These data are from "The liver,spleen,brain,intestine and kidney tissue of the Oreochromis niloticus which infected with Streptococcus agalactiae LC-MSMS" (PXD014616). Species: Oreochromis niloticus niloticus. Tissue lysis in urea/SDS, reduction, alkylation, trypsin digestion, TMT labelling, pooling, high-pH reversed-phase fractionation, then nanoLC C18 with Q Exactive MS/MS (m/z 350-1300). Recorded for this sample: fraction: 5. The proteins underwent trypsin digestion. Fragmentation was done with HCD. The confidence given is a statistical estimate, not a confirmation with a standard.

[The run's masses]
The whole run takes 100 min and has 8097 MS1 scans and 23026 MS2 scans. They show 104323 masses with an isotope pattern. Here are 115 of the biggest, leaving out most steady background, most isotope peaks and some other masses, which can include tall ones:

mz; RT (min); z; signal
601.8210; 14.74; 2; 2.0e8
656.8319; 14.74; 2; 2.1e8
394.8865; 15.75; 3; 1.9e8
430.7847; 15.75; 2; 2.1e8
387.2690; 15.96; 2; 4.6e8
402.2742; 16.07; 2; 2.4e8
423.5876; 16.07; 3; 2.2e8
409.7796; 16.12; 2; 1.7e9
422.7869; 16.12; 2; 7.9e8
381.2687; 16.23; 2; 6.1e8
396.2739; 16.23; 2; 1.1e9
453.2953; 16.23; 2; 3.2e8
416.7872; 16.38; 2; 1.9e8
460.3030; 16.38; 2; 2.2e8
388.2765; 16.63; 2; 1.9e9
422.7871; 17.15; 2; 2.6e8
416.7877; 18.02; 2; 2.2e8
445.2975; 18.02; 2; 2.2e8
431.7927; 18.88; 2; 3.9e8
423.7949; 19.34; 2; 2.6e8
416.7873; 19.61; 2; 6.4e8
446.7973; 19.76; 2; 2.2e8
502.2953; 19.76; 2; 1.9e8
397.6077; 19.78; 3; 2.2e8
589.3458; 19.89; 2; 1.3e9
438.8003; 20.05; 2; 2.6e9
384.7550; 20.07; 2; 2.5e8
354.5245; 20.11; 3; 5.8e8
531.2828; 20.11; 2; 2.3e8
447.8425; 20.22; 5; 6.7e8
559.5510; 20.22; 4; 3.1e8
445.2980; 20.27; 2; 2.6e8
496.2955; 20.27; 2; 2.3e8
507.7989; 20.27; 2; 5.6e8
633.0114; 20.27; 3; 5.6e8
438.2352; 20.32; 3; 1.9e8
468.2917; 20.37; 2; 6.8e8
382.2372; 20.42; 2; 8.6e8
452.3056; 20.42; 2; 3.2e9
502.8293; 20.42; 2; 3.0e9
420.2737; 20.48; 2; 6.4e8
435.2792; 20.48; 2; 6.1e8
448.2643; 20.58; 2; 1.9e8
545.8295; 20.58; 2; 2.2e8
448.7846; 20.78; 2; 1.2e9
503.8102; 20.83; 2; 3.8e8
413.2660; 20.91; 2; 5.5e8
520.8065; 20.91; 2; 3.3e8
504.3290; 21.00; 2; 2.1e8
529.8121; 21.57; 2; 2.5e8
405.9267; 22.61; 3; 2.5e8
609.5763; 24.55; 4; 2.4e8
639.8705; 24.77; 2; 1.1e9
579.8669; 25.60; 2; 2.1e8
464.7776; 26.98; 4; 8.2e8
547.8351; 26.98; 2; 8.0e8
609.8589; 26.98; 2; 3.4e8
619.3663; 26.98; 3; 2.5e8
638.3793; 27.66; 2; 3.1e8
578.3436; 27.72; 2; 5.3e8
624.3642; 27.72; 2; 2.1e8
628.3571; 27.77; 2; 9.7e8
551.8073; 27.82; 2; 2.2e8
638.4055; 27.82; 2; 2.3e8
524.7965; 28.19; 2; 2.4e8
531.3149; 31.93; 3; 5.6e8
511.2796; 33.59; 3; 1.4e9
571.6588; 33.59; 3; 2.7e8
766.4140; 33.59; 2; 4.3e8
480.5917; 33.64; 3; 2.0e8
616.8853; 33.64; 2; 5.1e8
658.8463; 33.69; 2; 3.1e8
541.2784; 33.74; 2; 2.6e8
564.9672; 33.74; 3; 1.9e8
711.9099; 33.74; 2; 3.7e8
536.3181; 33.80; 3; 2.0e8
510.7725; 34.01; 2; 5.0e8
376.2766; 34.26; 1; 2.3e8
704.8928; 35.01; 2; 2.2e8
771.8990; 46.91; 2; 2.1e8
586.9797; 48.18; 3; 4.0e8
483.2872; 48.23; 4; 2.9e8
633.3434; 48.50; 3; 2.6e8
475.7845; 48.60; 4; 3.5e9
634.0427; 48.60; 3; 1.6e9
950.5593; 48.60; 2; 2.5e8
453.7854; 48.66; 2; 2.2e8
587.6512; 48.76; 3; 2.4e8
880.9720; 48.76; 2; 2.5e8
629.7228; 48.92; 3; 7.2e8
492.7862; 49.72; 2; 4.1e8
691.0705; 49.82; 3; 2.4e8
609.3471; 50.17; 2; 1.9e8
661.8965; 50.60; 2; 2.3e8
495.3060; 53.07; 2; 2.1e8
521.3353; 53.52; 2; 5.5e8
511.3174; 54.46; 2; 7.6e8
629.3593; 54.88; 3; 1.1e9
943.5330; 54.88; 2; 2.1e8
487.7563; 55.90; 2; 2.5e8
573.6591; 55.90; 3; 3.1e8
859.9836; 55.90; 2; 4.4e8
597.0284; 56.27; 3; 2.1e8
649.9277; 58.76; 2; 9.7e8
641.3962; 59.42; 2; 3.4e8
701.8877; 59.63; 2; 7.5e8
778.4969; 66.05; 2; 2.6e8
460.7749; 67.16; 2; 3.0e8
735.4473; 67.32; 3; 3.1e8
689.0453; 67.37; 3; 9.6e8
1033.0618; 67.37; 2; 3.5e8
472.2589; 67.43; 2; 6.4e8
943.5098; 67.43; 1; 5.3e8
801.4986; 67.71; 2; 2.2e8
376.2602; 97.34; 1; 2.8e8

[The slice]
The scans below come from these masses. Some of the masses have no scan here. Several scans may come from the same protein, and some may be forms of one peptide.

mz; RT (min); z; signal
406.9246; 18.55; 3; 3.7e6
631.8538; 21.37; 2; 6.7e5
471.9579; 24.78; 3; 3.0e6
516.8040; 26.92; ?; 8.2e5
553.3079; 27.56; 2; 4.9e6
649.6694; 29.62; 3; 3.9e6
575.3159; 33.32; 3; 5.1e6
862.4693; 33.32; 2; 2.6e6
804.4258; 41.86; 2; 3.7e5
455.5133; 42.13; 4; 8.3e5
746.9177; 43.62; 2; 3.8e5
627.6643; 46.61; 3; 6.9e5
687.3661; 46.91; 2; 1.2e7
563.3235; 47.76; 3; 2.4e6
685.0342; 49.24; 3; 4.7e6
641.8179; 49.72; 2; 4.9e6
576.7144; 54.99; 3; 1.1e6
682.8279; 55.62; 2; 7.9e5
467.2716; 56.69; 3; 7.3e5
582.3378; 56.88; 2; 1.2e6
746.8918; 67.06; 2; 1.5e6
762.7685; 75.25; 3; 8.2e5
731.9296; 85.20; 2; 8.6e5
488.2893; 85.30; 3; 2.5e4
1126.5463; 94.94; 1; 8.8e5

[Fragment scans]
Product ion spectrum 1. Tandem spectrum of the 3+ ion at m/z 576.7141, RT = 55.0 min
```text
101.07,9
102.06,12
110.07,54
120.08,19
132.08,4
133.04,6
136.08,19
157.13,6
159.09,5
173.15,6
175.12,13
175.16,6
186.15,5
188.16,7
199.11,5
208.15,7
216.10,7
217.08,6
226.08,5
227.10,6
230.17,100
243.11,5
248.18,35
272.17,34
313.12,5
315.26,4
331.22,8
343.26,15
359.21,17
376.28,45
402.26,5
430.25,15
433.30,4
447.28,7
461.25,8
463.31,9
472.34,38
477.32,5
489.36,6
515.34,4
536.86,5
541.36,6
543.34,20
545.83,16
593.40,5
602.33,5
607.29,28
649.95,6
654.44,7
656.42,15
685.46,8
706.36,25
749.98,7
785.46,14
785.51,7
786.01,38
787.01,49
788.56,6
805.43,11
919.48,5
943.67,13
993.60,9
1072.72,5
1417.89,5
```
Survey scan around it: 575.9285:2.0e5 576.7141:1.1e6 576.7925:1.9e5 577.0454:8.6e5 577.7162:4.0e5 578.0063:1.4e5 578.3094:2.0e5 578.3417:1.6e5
Matches:
- [+229.1629]-EALLEPLK[+229.1629]K[+229.1629] (secure, 98%)
Protein: Anion exchange protein (SLC4A2, A0A669BCX4)
Fragment ions: {"376.28": "y1+", "943.67": "y4+", "472.34": "y4++", "1072.72": "y5+", "536.86": "y5++", "593.40": "y6++", "649.95": "y7++", "685.46": "y8++", "359.21": "b1+", "430.25": "b2+", "543.34": "b3+", "656.42": "b4+", "785.46": "b5+", "331.22": "a1+", "402.26": "a2+", "515.34": "a3+", "102.06": "Imm-E", "230.17": "intact tag"}

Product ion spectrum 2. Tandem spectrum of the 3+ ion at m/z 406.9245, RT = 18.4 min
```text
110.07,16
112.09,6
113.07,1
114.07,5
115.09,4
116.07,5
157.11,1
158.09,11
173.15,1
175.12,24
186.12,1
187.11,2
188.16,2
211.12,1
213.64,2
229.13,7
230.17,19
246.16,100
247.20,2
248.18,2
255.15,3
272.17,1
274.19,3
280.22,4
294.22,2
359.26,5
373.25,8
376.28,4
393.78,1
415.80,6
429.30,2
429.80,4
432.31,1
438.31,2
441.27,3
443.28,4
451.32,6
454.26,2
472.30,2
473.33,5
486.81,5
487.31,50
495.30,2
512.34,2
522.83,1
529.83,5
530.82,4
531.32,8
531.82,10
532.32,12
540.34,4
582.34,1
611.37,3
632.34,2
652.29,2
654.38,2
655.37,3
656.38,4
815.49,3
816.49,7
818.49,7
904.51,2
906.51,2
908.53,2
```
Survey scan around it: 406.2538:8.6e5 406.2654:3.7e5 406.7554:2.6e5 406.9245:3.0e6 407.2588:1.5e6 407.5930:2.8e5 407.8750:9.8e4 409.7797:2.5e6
Matches:
- [+229.1629]-K[+229.1629]GTIDAR (uncertain, 45%)
- [+229.1629]-K[+229.1629]GTLDAR (uncertain, 45%)
The I/L forms fit the peaks equally well.
Protein: Plectin b (plecb, A0A669E617)
Fragment ions for the leading candidate: {"175.12": "y1+", "246.16": "y2+", "632.34": "y6+", "294.22": "b1++", "373.25": "b3++", "429.80": "b4++", "487.31": "b5++", "522.83": "b6++", "157.11": "y1-H2O+", "158.09": "y1-NH3+", "229.13": "y2-NH3+", "112.09": "Imm-R-NH3", "230.17": "intact tag"}

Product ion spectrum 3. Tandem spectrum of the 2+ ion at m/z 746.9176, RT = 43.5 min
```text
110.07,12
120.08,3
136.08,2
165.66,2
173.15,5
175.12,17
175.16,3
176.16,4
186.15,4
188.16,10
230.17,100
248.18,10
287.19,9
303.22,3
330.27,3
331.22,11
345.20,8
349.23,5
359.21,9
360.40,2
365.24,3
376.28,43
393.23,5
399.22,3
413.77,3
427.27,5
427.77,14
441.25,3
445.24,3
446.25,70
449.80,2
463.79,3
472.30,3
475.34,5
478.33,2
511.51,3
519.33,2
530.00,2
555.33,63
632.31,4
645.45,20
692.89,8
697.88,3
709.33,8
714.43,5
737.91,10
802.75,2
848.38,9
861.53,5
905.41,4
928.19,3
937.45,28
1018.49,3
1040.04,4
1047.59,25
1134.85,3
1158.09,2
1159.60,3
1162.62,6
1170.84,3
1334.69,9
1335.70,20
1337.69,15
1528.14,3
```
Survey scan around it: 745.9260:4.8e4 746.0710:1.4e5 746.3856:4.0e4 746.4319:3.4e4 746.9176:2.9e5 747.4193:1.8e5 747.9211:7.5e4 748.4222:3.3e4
Matches:
- [+229.1629]-TN[+0.9840]ADTDGLVK[+229.1629] (secure, 99%)
Protein: Dihydrolipoyl dehydrogenase (DLD, I3JXE5)
Fragment ions: {"376.28": "y1+", "475.34": "y2+", "645.45": "y4+", "861.53": "y6+", "1047.59": "y8+", "1162.62": "y9+", "331.22": "b1+", "446.25": "b2+", "632.31": "b4+", "848.38": "b6+", "905.41": "b7+", "1018.49": "b8+", "303.22": "a1+", "737.91": "parent-H2O++", "230.17": "intact tag"}

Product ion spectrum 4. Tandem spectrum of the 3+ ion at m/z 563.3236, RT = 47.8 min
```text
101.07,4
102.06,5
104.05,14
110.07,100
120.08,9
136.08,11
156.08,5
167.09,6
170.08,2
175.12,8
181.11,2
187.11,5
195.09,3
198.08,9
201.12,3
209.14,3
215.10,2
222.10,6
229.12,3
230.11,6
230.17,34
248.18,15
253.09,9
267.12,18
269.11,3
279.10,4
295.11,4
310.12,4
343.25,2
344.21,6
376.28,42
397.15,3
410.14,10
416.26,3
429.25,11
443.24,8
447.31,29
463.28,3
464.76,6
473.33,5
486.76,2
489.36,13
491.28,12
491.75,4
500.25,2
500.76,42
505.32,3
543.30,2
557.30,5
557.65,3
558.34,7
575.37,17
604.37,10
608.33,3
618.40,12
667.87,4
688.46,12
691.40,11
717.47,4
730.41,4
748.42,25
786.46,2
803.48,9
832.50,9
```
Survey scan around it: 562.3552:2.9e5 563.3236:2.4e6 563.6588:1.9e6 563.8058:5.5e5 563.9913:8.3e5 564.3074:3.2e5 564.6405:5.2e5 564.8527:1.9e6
Matches:
- [+229.1629]-NFLSGHDLQAK[+229.1629] (secure, 99%)
Protein: NADH dehydrogenase [ubiquinone] 1 alpha subcomplex subunit 7 (NDUFA7, A0A669C8Z9)
Fragment ions: {"376.28": "y1+", "447.31": "y2+", "575.37": "y3+", "688.46": "y4+", "803.48": "y5+", "344.21": "b1+", "491.28": "b2+", "604.37": "b3+", "691.40": "b4+", "748.42": "b5+", "443.24": "b6++", "500.76": "b7++", "557.30": "b8++", "558.34": "y3-NH3+", "786.46": "y5-NH3+", "730.41": "b5-H2O+", "491.75": "b7-H2O++", "463.28": "a2+", "557.65": "parent-NH3+++", "167.09": "internal GH-CO", "195.09": "internal GH", "201.12": "internal LS", "229.12": "internal DL", "253.09": "internal HD", "310.12": "internal GHD", "397.15": "internal SGHD", "101.07": "Imm-Q", "110.07": "Imm-H", "120.08": "Imm-F", "230.17": "intact tag"}

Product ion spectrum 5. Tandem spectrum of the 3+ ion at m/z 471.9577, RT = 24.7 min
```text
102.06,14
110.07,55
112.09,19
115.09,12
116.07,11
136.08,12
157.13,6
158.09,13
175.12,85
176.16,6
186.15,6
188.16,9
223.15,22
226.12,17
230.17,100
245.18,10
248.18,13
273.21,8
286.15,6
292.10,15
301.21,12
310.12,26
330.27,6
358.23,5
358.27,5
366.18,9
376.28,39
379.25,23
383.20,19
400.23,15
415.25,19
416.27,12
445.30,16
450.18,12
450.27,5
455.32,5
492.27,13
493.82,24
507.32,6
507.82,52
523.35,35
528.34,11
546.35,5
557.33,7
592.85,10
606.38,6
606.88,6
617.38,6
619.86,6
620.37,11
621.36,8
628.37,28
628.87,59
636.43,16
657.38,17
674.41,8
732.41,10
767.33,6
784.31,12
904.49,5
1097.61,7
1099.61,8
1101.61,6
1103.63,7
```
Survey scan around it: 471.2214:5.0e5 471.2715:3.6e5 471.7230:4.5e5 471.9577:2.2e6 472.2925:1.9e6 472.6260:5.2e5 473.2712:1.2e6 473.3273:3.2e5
Matches:
- [+229.1629]-ANLEK[+229.1629]PQR (secure, 99%)
Protein: Dihydrolipoamide acetyltransferase component of pyruvate dehydrogenase complex (PDHX, I3KB64)
Fragment ions: {"175.12": "y1+", "400.23": "y3+", "379.25": "y4++", "557.33": "y7++", "301.21": "b1+", "415.25": "b2+", "528.34": "b3+", "657.38": "b4+", "507.82": "b5++", "620.37": "b7++", "158.09": "y1-NH3+", "286.15": "y2-NH3+", "383.20": "y3-NH3+", "273.21": "a1+", "102.06": "Imm-E", "112.09": "Imm-R-NH3", "230.17": "intact tag"}

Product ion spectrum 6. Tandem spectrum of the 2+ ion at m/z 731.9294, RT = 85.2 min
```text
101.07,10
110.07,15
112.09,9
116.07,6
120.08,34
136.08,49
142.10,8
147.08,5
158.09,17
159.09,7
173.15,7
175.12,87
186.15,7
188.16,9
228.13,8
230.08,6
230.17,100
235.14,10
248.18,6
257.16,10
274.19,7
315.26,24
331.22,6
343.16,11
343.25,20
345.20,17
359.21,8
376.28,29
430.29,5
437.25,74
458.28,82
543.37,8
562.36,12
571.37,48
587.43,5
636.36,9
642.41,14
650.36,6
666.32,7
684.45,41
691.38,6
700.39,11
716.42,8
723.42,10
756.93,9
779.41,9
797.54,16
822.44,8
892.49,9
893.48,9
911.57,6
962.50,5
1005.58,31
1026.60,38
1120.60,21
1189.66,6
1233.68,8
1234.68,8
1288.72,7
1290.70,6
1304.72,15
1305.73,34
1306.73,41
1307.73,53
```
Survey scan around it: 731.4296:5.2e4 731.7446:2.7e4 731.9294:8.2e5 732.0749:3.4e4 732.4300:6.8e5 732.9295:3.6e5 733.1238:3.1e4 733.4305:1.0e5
Matches:
- [+229.1629]-LDLILNDYVR (secure, 99%)
Protein: Lysine--tRNA ligase (KARS1, A0A669BFG6)
Fragment ions: {"175.12": "y1+", "274.19": "y2+", "437.25": "y3+", "666.32": "y5+", "779.41": "y6+", "892.49": "y7+", "1005.58": "y8+", "1120.60": "y9+", "343.25": "b1+", "458.28": "b2+", "571.37": "b3+", "684.45": "b4+", "797.54": "b5+", "911.57": "b6+", "1026.60": "b7+", "1189.66": "b8+", "158.09": "y1-NH3+", "257.16": "y2-NH3+", "315.26": "a1+", "430.29": "a2+", "543.37": "a3+", "723.42": "parent-NH3++", "228.13": "internal LN", "230.08": "internal ND", "343.16": "internal LND", "112.09": "Imm-R-NH3", "136.08": "Imm-Y", "230.17": "intact tag"}

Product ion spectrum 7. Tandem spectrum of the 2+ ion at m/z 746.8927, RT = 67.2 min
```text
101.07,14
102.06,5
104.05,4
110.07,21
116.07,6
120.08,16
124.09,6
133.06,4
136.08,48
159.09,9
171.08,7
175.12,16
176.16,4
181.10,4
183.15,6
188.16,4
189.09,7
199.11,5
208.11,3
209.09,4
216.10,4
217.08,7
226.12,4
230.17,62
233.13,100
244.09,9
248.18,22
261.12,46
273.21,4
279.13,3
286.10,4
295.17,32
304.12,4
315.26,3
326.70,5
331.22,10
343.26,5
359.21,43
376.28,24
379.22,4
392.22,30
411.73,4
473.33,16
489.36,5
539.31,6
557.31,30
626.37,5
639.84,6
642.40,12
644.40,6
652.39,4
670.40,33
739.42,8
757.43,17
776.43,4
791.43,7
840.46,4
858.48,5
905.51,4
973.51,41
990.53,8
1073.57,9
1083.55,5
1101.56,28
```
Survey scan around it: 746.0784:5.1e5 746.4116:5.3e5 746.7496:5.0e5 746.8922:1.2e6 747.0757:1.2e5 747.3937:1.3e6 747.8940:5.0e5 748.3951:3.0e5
Matches:
- [+229.1629]-EPTISTDQPYL (secure, 99%)
Protein: NADH dehydrogenase [ubiquinone] 1 alpha subcomplex subunit 7 (NDUFA7, A0A669C8Z9)
Fragment ions: {"295.17": "y2+", "392.22": "y3+", "359.21": "b1+", "557.31": "b3+", "670.40": "b4+", "757.43": "b5+", "858.48": "b6+", "973.51": "b7+", "1101.56": "b8+", "539.31": "b3-H2O+", "652.39": "b4-H2O+", "739.42": "b5-H2O+", "840.46": "b6-H2O+", "1083.55": "b8-H2O+", "331.22": "a1+", "642.40": "a4+", "1073.57": "a8+", "286.10": "internal STD-H2O", "304.12": "internal STD", "101.07": "Imm-Q", "102.06": "Imm-E", "136.08": "Imm-Y", "230.17": "intact tag"}

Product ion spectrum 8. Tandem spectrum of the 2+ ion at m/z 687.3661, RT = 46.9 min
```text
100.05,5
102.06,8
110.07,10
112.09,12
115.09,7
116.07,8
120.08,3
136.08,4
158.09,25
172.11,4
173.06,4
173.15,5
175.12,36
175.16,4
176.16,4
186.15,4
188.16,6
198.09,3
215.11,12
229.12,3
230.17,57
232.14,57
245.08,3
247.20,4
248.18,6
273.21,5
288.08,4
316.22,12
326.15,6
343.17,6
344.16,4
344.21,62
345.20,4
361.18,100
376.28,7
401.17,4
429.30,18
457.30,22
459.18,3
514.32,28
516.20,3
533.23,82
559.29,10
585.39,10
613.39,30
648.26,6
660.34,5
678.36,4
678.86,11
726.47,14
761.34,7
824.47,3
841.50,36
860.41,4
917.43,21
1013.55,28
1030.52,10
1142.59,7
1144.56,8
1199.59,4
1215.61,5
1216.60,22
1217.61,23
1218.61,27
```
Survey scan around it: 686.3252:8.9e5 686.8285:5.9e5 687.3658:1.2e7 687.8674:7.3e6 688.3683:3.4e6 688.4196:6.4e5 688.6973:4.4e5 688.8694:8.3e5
Matches:
- [+229.1629]-NIGVLDGDEGR (secure, 99%)
Protein: Hexokinase-2 (hk2, A0A669ED38)
Fragment ions: {"175.12": "y1+", "232.14": "y2+", "361.18": "y3+", "533.23": "y5+", "648.26": "y6+", "761.34": "y7+", "860.41": "y8+", "917.43": "y9+", "1030.52": "y10+", "344.21": "b1+", "457.30": "b2+", "514.32": "b3+", "613.39": "b4+", "726.47": "b5+", "841.50": "b6+", "1013.55": "b8+", "1142.59": "b9+", "158.09": "y1-NH3+", "215.11": "y2-NH3+", "343.17": "y3-H2O+", "344.16": "y3-NH3+", "459.18": "y4-NH3+", "516.20": "y5-NH3+", "824.47": "b6-NH3+", "316.22": "a1+", "429.30": "a2+", "585.39": "a4+", "678.36": "parent-H2O++", "678.86": "parent-NH3++", "173.06": "internal DG", "229.12": "internal LD", "245.08": "internal DE", "288.08": "internal DGD", "401.17": "internal LDGD", "102.06": "Imm-E", "112.09": "Imm-R-NH3", "230.17": "intact tag"}

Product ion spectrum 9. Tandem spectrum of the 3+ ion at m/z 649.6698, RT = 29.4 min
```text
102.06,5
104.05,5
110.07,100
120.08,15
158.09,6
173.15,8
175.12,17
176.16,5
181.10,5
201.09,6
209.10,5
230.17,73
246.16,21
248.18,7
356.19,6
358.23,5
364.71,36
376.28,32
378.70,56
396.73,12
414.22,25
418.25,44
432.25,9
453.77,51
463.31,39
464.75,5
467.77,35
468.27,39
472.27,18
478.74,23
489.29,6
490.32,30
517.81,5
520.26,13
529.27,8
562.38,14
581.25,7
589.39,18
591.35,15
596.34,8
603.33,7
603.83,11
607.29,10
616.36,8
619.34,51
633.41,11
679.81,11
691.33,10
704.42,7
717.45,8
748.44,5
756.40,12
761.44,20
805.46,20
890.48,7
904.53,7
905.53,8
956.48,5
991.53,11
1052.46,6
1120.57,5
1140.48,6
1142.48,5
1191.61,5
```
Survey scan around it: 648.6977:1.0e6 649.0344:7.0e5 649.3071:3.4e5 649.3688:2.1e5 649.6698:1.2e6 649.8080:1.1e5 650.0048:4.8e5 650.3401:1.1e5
Matches:
- [+229.1629]-QNFHAETEGDVNK[+229.1629] (secure, 99%)
Protein: Ferritin (zgc:56095, A0A669CSN6)
Fragment ions: {"376.28": "y1+", "490.32": "y2+", "589.39": "y3+", "704.42": "y4+", "761.44": "y5+", "890.48": "y6+", "991.53": "y7+", "1120.57": "y8+", "1191.61": "y9+", "358.23": "b1+", "472.27": "b2+", "619.34": "b3+", "756.40": "b4+", "378.70": "b4++", "414.22": "b5++", "956.48": "b6+", "478.74": "b6++", "529.27": "b7++", "679.81": "b10++", "520.26": "b7-H2O++", "591.35": "a3+", "201.09": "internal AE", "209.10": "internal HA", "102.06": "Imm-E", "110.07": "Imm-H", "120.08": "Imm-F", "230.17": "intact tag"}

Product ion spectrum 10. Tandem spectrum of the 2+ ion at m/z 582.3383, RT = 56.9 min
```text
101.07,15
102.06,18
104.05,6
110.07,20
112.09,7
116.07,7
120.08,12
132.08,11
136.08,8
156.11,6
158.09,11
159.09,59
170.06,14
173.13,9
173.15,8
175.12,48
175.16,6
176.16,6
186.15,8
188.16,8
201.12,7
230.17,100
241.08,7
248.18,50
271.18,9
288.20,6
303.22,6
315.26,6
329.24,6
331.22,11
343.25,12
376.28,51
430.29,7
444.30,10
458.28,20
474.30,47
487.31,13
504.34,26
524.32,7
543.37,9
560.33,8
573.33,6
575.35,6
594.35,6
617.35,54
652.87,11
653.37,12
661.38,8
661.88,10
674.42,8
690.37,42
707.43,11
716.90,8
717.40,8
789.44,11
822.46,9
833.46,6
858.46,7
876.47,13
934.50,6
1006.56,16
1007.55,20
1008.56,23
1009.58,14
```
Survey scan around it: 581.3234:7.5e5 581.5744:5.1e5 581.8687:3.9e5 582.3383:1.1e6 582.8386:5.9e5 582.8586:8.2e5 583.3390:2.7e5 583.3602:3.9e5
Matches:
- [+229.1629]-TLMDVSLR (secure, 99%)
Protein: Hexokinase-2 (hk2, A0A669ED38)
Fragment ions: {"175.12": "y1+", "288.20": "y2+", "474.30": "y4+", "833.46": "y7+", "331.22": "b1+", "444.30": "b2+", "575.35": "b3+", "690.37": "b4+", "789.44": "b5+", "876.47": "b6+", "158.09": "y1-NH3+", "271.18": "y2-NH3+", "858.46": "b6-H2O+", "303.22": "a1+", "573.33": "parent-H2O++", "104.05": "Imm-M", "112.09": "Imm-R-NH3", "230.17": "intact tag"}

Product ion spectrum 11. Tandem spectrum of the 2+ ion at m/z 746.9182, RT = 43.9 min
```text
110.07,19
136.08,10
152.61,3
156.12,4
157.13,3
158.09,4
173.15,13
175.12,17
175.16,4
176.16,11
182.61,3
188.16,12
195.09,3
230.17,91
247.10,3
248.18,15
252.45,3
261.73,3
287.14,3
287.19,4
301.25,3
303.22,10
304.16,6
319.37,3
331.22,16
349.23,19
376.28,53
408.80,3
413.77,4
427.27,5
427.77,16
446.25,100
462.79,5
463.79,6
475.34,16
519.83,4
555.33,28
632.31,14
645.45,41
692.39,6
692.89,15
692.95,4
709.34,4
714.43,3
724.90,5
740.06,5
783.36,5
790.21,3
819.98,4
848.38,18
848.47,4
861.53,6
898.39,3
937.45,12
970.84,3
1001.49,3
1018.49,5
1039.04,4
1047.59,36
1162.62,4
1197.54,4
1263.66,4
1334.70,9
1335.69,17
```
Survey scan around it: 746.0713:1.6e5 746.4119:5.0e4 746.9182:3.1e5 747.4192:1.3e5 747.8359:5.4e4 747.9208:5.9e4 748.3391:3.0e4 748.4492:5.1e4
Same precursor as scan 3 and at about the same time. The peaks in common include that scan's b6+, b8+, y1+, y2+, y4+, y6+, y8+ and y9+.
Matches:
- [+229.1629]-TN[+0.9840]ADTDGLVK[+229.1629] (secure, 99%)
Protein: Dihydrolipoyl dehydrogenase (DLD, I3JXE5)
Fragment ions: {"376.28": "y1+", "475.34": "y2+", "645.45": "y4+", "861.53": "y6+", "1047.59": "y8+", "1162.62": "y9+", "331.22": "b1+", "446.25": "b2+", "632.31": "b4+", "848.38": "b6+", "1018.49": "b8+", "303.22": "a1+", "230.17": "intact tag"}

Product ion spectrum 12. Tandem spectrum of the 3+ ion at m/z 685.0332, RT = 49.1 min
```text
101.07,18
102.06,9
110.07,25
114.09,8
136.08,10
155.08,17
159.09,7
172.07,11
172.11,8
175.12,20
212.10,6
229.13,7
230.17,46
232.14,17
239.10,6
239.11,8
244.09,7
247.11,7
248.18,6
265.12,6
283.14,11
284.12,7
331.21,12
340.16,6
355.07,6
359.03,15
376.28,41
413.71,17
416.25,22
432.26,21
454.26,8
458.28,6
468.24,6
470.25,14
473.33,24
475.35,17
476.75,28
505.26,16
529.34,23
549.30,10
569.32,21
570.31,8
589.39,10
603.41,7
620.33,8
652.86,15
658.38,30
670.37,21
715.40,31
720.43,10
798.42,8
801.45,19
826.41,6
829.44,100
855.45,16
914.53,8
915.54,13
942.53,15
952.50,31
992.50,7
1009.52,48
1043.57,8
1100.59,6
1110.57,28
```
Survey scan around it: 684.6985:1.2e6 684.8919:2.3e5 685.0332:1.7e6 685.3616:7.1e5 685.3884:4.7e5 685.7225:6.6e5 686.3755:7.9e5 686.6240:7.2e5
Matches:
- [+229.1629]-WLEGNITGPGQTHTVGR with an M+1 precursor (secure, 99%)
Protein: Scinderin like a (scinla, A0A669BZ75)
Fragment ions: {"175.12": "y1+", "232.14": "y2+", "331.21": "y3+", "432.26": "y4+", "569.32": "y5+", "670.37": "y6+", "798.42": "y7+", "855.45": "y8+", "952.50": "y9+", "476.75": "y9++", "1009.52": "y10+", "505.26": "y10++", "1110.57": "y11+", "416.25": "b1+", "529.34": "b2+", "658.38": "b3+", "715.40": "b4+", "829.44": "b5+", "942.53": "b6+", "1043.57": "b7+", "1100.59": "b8+", "468.24": "y9-NH3++", "992.50": "y10-NH3+", "801.45": "a5+", "914.53": "a6+", "155.08": "internal GP", "172.07": "internal GN", "212.10": "internal GPG", "239.11": "internal TH", "283.14": "internal PGQ", "340.16": "internal THT", "101.07": "Imm-Q", "102.06": "Imm-E", "110.07": "Imm-H", "159.09": "Imm-W", "230.17": "intact tag", "915.54": "a6+ M+1"}

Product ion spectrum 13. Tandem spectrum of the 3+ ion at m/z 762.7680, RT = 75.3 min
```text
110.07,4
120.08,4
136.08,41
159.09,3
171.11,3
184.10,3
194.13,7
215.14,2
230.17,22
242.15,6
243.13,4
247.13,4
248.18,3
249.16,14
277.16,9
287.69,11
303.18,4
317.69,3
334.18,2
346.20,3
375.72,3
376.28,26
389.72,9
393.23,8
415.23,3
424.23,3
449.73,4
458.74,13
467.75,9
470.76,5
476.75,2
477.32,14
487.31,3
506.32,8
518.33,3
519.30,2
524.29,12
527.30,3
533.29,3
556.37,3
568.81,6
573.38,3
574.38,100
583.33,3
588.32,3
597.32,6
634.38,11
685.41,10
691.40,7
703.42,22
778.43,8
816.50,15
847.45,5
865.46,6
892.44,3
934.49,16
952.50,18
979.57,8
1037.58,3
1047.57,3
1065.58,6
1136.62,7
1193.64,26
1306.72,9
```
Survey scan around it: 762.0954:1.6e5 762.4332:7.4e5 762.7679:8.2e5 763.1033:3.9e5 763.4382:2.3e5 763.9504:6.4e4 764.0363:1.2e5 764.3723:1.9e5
Matches:
- [+229.1629]-YLQGSSSIAGLYLEPTK[+229.1629] with an M+1 precursor (secure, 99%)
Protein: Plectin b (plecb, A0A669E617)
Fragment ions: {"376.28": "y1+", "477.32": "y2+", "574.38": "y3+", "287.69": "y3++", "703.42": "y4+", "816.50": "y5+", "979.57": "y6+", "393.23": "b1+", "506.32": "b2+", "634.38": "b3+", "691.40": "b4+", "778.43": "b5+", "865.46": "b6+", "952.50": "b7+", "1065.58": "b8+", "1136.62": "b9+", "1193.64": "b10+", "1306.72": "b11+", "556.37": "y3-H2O+", "685.41": "y4-H2O+", "847.45": "b6-H2O+", "934.49": "b7-H2O+", "1047.57": "b8-H2O+", "1037.58": "a8+", "171.11": "internal GL", "215.14": "internal LE-CO", "242.15": "internal LQ", "243.13": "internal LE", "249.16": "internal LY-CO", "277.16": "internal LY", "334.18": "internal GLY", "136.08": "Imm-Y", "230.17": "intact tag"}

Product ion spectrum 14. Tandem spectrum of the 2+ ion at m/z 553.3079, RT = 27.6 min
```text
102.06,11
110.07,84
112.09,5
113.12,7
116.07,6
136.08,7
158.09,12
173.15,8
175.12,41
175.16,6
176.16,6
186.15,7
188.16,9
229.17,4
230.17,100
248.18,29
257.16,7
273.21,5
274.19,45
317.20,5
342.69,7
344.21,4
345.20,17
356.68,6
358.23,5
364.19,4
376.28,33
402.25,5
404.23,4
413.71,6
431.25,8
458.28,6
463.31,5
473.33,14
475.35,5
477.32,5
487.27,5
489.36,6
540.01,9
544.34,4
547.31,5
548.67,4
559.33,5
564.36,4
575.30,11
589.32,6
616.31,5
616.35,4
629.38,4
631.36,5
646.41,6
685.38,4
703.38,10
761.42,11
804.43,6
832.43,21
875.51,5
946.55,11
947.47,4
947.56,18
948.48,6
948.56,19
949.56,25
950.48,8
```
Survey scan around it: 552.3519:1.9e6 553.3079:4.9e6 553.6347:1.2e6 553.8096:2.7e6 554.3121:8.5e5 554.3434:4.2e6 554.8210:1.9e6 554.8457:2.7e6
Matches:
- [+229.1629]-DITGSEVR (secure, 99%)
Protein: Endoribonuclease LACTB2 (LACTB2, A0A669F2J0)
Fragment ions: {"175.12": "y1+", "274.19": "y2+", "761.42": "y7+", "345.20": "b1+", "458.28": "b2+", "559.33": "b3+", "616.35": "b4+", "703.38": "b5+", "832.43": "b6+", "158.09": "y1-NH3+", "257.16": "y2-NH3+", "685.38": "b5-H2O+", "317.20": "a1+", "804.43": "a6+", "102.06": "Imm-E", "112.09": "Imm-R-NH3", "230.17": "intact tag"}

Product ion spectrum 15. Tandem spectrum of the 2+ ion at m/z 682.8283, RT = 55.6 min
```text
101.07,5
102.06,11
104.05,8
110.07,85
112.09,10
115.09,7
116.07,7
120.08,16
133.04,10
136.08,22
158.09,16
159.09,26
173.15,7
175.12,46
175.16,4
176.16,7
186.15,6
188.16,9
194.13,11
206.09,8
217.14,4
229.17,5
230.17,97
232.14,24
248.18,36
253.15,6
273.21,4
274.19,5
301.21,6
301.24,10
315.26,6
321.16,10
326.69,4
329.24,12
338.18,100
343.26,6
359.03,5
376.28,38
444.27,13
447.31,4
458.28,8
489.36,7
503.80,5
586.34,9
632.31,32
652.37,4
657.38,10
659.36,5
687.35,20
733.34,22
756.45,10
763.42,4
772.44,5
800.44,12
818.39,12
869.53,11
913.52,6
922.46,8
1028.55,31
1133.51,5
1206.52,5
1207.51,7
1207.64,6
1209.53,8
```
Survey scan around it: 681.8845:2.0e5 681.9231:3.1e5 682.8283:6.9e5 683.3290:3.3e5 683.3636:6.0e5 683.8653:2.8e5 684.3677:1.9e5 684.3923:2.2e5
Matches:
- [+229.1629]-ASEDWWEGR (secure, 99%)
Protein: SLIT-ROBO Rho GTPase-activating protein 3 (SRGAP3, A0A669BTT9)
Fragment ions: {"175.12": "y1+", "232.14": "y2+", "733.34": "y5+", "301.21": "b1+", "632.31": "b4+", "818.39": "b5+", "1133.51": "b7+", "158.09": "y1-NH3+", "273.21": "a1+", "102.06": "Imm-E", "112.09": "Imm-R-NH3", "159.09": "Imm-W", "230.17": "intact tag"}

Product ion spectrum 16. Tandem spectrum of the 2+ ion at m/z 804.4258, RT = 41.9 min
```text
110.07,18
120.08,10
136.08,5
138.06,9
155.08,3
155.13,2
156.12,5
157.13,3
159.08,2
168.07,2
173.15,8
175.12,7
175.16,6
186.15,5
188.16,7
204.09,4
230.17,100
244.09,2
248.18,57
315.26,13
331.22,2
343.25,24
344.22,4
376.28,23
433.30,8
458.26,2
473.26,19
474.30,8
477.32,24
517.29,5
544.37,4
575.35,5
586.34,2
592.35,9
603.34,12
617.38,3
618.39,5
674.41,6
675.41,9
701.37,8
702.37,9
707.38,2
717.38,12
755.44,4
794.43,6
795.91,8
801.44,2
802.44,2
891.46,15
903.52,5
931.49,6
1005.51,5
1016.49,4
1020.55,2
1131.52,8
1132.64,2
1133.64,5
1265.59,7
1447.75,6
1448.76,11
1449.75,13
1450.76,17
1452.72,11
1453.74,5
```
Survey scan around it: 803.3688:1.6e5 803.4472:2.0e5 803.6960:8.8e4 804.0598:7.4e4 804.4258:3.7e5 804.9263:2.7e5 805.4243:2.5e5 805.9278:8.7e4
Matches:
- [+229.1629]-IMENPSDDTK[+229.1629] (secure, 99%)
Protein: Plectin b (plecb, A0A669E617)
Fragment ions: {"376.28": "y1+", "477.32": "y2+", "592.35": "y3+", "707.38": "y4+", "891.46": "y6+", "1005.51": "y7+", "1265.59": "y9+", "343.25": "b1+", "474.30": "b2+", "603.34": "b3+", "717.38": "b4+", "1016.49": "b7+", "1131.52": "b8+", "315.26": "a1+", "575.35": "a3+", "795.91": "parent-NH3++", "230.17": "intact tag"}

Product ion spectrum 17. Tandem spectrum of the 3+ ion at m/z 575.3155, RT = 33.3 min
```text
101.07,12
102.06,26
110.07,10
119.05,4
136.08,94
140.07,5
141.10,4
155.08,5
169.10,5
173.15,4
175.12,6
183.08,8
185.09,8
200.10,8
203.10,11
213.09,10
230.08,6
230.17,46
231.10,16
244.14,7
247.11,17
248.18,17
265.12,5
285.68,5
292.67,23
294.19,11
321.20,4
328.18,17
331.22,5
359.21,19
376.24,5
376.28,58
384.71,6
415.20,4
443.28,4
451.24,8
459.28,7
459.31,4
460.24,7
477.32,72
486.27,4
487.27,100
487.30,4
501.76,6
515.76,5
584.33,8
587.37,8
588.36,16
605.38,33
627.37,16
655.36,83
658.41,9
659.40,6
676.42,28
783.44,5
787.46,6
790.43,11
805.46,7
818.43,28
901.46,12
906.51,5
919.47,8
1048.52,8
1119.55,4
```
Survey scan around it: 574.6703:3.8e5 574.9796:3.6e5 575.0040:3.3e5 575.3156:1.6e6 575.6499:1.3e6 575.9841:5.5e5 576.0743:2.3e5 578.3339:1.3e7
Matches:
- [+229.1629]-EQPAYTEAQTK[+229.1629] (secure, 99%)
Protein: Plectin b (plecb, A0A669E617)
Fragment ions: {"376.28": "y1+", "477.32": "y2+", "605.38": "y3+", "676.42": "y4+", "805.46": "y5+", "906.51": "y6+", "359.21": "b1+", "487.27": "b2+", "584.33": "b3+", "655.36": "b4+", "818.43": "b5+", "919.47": "b6+", "1048.52": "b7+", "1119.55": "b8+", "459.31": "y2-H2O+", "587.37": "y3-H2O+", "588.36": "y3-NH3+", "294.19": "y3-H2O++", "658.41": "y4-H2O+", "659.40": "y4-NH3+", "787.46": "y5-H2O+", "901.46": "b6-H2O+", "331.22": "a1+", "459.28": "a2+", "627.37": "a4+", "790.43": "a5+", "141.10": "internal PA-CO", "169.10": "internal PA", "200.10": "internal AQ", "203.10": "internal TE-CO", "213.09": "internal TE-H2O", "231.10": "internal TE", "247.11": "internal YT-H2O", "265.12": "internal YT", "101.07": "Imm-Q", "102.06": "Imm-E", "136.08": "Imm-Y", "230.17": "intact tag"}

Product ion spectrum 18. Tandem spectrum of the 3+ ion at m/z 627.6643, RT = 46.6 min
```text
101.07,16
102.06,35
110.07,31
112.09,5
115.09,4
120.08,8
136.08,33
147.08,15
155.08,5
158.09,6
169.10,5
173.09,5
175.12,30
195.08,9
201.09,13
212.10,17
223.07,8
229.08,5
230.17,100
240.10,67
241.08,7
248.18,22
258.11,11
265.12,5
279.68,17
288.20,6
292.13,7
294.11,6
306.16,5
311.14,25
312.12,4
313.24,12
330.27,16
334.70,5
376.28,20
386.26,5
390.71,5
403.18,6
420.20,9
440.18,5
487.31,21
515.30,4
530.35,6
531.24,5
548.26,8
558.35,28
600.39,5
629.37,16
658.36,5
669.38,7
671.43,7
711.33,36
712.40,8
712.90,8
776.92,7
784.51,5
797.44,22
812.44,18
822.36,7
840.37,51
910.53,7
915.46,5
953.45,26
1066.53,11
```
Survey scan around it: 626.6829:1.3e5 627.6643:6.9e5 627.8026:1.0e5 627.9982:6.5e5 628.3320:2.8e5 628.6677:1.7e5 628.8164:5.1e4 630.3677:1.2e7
Matches:
- EQAEK[+229.1629]LLEYQNMR (secure, 99%)
Protein: Ferritin (zgc:56095, A0A669CSN6)
Fragment ions: {"175.12": "y1+", "306.16": "y2+", "420.20": "y3+", "548.26": "y4+", "711.33": "y5+", "840.37": "y6+", "953.45": "y7+", "1066.53": "y8+", "712.40": "y9++", "776.92": "y10++", "812.44": "y11++", "258.11": "b2+", "158.09": "y1-NH3+", "403.18": "y3-NH3+", "531.24": "y4-NH3+", "822.36": "y6-H2O+", "240.10": "b2-H2O+", "241.08": "b2-NH3+", "311.14": "b3-H2O+", "312.12": "b3-NH3+", "440.18": "b4-H2O+", "797.44": "b5-H2O+", "910.53": "b6-H2O+", "658.36": "b9-H2O++", "102.06": "a1+", "173.09": "internal AE-CO", "201.09": "internal AE", "292.13": "internal YQ", "487.31": "internal EK[+229.1629]", "558.35": "internal AEK[+229.1629]", "600.39": "internal EK[+229.1629]L", "671.43": "internal AEK[+229.1629]L", "101.07": "Imm-Q", "112.09": "Imm-R-NH3", "136.08": "Imm-Y", "230.17": "intact tag", "712.90": "y9++ M+1"}

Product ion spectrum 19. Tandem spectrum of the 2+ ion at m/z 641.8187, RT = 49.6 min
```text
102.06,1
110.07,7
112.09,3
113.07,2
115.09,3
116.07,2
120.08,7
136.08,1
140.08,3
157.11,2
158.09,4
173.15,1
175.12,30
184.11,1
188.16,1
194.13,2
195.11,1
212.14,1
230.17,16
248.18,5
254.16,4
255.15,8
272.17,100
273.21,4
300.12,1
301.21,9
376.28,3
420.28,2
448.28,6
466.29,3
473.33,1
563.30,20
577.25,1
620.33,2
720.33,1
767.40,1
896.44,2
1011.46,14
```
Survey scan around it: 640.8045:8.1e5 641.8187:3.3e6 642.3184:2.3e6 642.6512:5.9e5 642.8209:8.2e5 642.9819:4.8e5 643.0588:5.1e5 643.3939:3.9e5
Matches:
- [+229.1629]-AFN[+0.9840]GFEDPR (secure, 99%)
Protein: Plectin b (plecb, A0A669E617)
Fragment ions: {"175.12": "y1+", "272.17": "y2+", "720.33": "y6+", "301.21": "b1+", "448.28": "b2+", "563.30": "b3+", "620.33": "b4+", "767.40": "b5+", "896.44": "b6+", "1011.46": "b7+", "157.11": "y1-H2O+", "158.09": "y1-NH3+", "254.16": "y2-H2O+", "255.15": "y2-NH3+", "273.21": "a1+", "420.28": "a2+", "102.06": "Imm-E", "112.09": "Imm-R-NH3", "120.08": "Imm-F", "230.17": "intact tag"}

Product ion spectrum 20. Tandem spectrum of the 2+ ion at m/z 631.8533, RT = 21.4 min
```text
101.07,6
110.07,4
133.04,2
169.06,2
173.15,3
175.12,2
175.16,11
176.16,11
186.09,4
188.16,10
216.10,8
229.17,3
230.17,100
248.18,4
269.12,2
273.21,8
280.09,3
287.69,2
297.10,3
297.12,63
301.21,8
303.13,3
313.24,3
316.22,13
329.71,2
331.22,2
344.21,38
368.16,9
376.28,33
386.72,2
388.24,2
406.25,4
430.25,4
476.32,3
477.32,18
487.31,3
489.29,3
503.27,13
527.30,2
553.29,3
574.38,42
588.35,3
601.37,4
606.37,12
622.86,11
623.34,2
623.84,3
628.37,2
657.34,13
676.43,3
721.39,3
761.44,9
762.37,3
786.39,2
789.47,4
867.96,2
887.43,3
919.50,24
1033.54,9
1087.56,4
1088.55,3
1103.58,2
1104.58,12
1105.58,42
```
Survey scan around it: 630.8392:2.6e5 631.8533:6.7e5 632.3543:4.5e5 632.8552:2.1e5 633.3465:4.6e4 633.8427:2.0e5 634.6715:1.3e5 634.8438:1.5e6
Matches:
- [+229.1629]-NPTDETK[+229.1629] (secure, 98%)
Protein: Plectin b (plecb, A0A669E617)
Fragment ions: {"376.28": "y1+", "477.32": "y2+", "606.37": "y3+", "721.39": "y4+", "919.50": "y6+", "344.21": "b1+", "657.34": "b4+", "786.39": "b5+", "887.43": "b6+", "588.35": "y3-H2O+", "316.22": "a1+", "623.34": "parent-NH3++", "230.17": "intact tag", "623.84": "parent-NH3++ M+1"}

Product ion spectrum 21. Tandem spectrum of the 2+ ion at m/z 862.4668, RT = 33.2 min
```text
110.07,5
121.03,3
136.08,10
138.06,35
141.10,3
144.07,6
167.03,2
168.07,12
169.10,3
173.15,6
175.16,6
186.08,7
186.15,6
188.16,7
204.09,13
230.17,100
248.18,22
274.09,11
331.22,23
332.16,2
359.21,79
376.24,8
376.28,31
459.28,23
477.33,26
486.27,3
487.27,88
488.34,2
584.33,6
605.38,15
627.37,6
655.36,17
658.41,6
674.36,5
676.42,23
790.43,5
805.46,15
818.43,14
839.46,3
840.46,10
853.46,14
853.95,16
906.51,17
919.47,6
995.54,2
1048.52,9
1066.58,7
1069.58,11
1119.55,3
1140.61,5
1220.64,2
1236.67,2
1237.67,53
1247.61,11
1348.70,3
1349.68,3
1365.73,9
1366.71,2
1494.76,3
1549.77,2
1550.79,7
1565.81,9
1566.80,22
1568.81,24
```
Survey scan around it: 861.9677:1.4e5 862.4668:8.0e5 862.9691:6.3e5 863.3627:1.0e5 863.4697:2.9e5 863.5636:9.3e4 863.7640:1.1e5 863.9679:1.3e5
Same neutral mass as scan 17, at another charge and at about the same time. Shared peaks include scan 17's b7+, b8+, y1+, y2+, y3+, y4+, y5+ and y6+.
Matches:
- [+229.1629]-EQPAYTEAQTK[+229.1629] (secure, 99%)
Protein: Plectin b (plecb, A0A669E617)
Fragment ions: {"376.28": "y1+", "477.33": "y2+", "605.38": "y3+", "676.42": "y4+", "805.46": "y5+", "906.51": "y6+", "1069.58": "y7+", "1140.61": "y8+", "1237.67": "y9+", "1365.73": "y10+", "359.21": "b1+", "487.27": "b2+", "584.33": "b3+", "655.36": "b4+", "818.43": "b5+", "919.47": "b6+", "1048.52": "b7+", "1119.55": "b8+", "1247.61": "b9+", "658.41": "y4-H2O+", "1220.64": "y9-NH3+", "1348.70": "y10-NH3+", "674.36": "y10-H2O++", "331.22": "a1+", "459.28": "a2+", "627.37": "a4+", "790.43": "a5+", "853.46": "parent-H2O++", "853.95": "parent-NH3++", "141.10": "internal PA-CO", "169.10": "internal PA", "332.16": "internal PAY", "136.08": "Imm-Y", "230.17": "intact tag"}

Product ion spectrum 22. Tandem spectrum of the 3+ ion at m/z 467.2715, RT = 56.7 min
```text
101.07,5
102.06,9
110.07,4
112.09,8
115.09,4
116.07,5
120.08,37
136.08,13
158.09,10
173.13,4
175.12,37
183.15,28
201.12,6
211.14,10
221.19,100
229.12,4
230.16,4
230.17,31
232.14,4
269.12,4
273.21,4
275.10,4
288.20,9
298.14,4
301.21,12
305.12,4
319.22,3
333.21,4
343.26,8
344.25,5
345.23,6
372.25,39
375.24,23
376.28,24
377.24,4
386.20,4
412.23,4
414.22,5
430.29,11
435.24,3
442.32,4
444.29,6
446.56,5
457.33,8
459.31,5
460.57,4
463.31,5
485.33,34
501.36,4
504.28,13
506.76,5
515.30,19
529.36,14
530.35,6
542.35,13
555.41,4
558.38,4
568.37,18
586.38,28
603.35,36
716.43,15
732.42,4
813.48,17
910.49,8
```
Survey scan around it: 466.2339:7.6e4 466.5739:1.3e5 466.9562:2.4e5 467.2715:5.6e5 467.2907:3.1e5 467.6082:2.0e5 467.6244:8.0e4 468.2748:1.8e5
Matches: no reliable match

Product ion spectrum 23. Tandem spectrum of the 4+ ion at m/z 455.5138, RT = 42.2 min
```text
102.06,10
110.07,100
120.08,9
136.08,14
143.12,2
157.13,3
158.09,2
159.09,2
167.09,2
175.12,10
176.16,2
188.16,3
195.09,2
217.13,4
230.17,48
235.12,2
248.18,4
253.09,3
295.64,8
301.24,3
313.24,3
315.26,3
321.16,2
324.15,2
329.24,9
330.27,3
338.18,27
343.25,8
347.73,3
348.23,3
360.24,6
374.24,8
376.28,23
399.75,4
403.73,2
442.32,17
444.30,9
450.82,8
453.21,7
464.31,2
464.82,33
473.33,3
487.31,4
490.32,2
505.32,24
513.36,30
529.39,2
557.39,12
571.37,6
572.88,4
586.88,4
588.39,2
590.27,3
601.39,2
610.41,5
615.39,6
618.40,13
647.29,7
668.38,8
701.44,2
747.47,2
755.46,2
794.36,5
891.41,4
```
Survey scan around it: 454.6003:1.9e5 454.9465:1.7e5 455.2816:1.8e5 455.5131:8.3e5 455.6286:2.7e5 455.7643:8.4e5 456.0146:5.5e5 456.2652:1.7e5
Matches:
- [+229.1629]-VLEK[+229.1629]PFGHDYR (secure, 99%)
Protein: Hexose-6-phosphate dehydrogenase/glucose 1-dehydrogenase (H6PD, I3J895)
Fragment ions: {"175.12": "y1+", "338.18": "y2+", "453.21": "y3+", "590.27": "y4+", "295.64": "y4++", "647.29": "y5+", "324.15": "y5++", "794.36": "y6+", "891.41": "y7+", "329.24": "b1+", "442.32": "b2+", "571.37": "b3+", "464.82": "b4++", "586.88": "b6++", "615.39": "b7++", "158.09": "y1-NH3+", "321.16": "y2-NH3+", "301.24": "a1+", "167.09": "internal GH-CO", "195.09": "internal GH", "253.09": "internal HD", "487.31": "internal EK[+229.1629]", "102.06": "Imm-E", "110.07": "Imm-H", "120.08": "Imm-F", "136.08": "Imm-Y", "230.17": "intact tag"}

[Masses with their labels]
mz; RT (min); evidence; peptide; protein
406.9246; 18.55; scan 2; [+229.1629]-K[+229.1629]GTIDAR (I or L uncertain); plecb
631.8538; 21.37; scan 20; [+229.1629]-NPTDETK[+229.1629]; plecb
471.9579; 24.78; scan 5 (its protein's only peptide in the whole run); [+229.1629]-ANLEK[+229.1629]PQR; PDHX (rests on one peptide)
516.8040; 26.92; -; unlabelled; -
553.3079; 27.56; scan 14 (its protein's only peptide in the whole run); [+229.1629]-DITGSEVR; LACTB2 (rests on one peptide)
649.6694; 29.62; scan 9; [+229.1629]-QNFHAETEGDVNK[+229.1629]; Ferritin (A0A669CSN6)
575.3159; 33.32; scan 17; [+229.1629]-EQPAYTEAQTK[+229.1629]; plecb
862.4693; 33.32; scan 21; [+229.1629]-EQPAYTEAQTK[+229.1629]; plecb
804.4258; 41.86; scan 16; [+229.1629]-IMENPSDDTK[+229.1629]; plecb
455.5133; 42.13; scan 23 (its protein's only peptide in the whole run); [+229.1629]-VLEK[+229.1629]PFGHDYR; H6PD (rests on one peptide)
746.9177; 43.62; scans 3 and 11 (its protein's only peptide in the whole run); [+229.1629]-TN[+0.9840]ADTDGLVK[+229.1629]; DLD (rests on one peptide)
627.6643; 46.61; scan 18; EQAEK[+229.1629]LLEYQNMR; Ferritin (A0A669CSN6)
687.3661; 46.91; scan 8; [+229.1629]-NIGVLDGDEGR; hk2
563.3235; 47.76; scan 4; [+229.1629]-NFLSGHDLQAK[+229.1629]; NDUFA7
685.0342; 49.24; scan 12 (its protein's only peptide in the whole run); [+229.1629]-WLEGNITGPGQTHTVGR with an M+1 precursor; scinla (rests on one peptide)
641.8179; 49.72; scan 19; [+229.1629]-AFN[+0.9840]GFEDPR; plecb
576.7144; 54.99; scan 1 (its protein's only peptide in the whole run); [+229.1629]-EALLEPLK[+229.1629]K[+229.1629]; SLC4A2 (rests on one peptide)
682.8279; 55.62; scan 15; [+229.1629]-ASEDWWEGR; SRGAP3
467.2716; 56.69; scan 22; unlabelled; -
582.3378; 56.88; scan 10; [+229.1629]-TLMDVSLR; hk2
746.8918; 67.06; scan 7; [+229.1629]-EPTISTDQPYL; NDUFA7
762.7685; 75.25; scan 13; [+229.1629]-YLQGSSSIAGLYLEPTK[+229.1629] with an M+1 precursor; plecb
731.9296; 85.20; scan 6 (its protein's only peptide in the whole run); [+229.1629]-LDLILNDYVR; KARS1 (rests on one peptide)
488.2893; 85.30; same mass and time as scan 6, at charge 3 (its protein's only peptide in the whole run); [+229.1629]-LDLILNDYVR; KARS1 (rests on one peptide)
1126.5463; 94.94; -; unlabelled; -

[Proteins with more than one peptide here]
- Scans 2, 13, 16, 17, 19, 20 and 21: 6 peptides of Plectin b (plecb, A0A669E617). These scans cover residues 3866-3875, 4196-4202, 4244-4254, 4373-4389, 5376-5384 and 5435-5441 of its 5552 residues.
- Scans 4 and 7: 2 peptides of NADH dehydrogenase [ubiquinone] 1 alpha subcomplex subunit 7 (NDUFA7, A0A669C8Z9). These scans cover residues 13-23 and 98-108 of its 108 residues.
- Scans 8 and 10: 2 peptides of Hexokinase-2 (hk2, A0A669ED38). These scans cover residues 53-60 and 262-272 of its 937 residues.
- Scans 9 and 18: 2 peptides of Ferritin (zgc:56095, A0A669CSN6). These scans cover residues 7-19 and 61-73 of its 174 residues.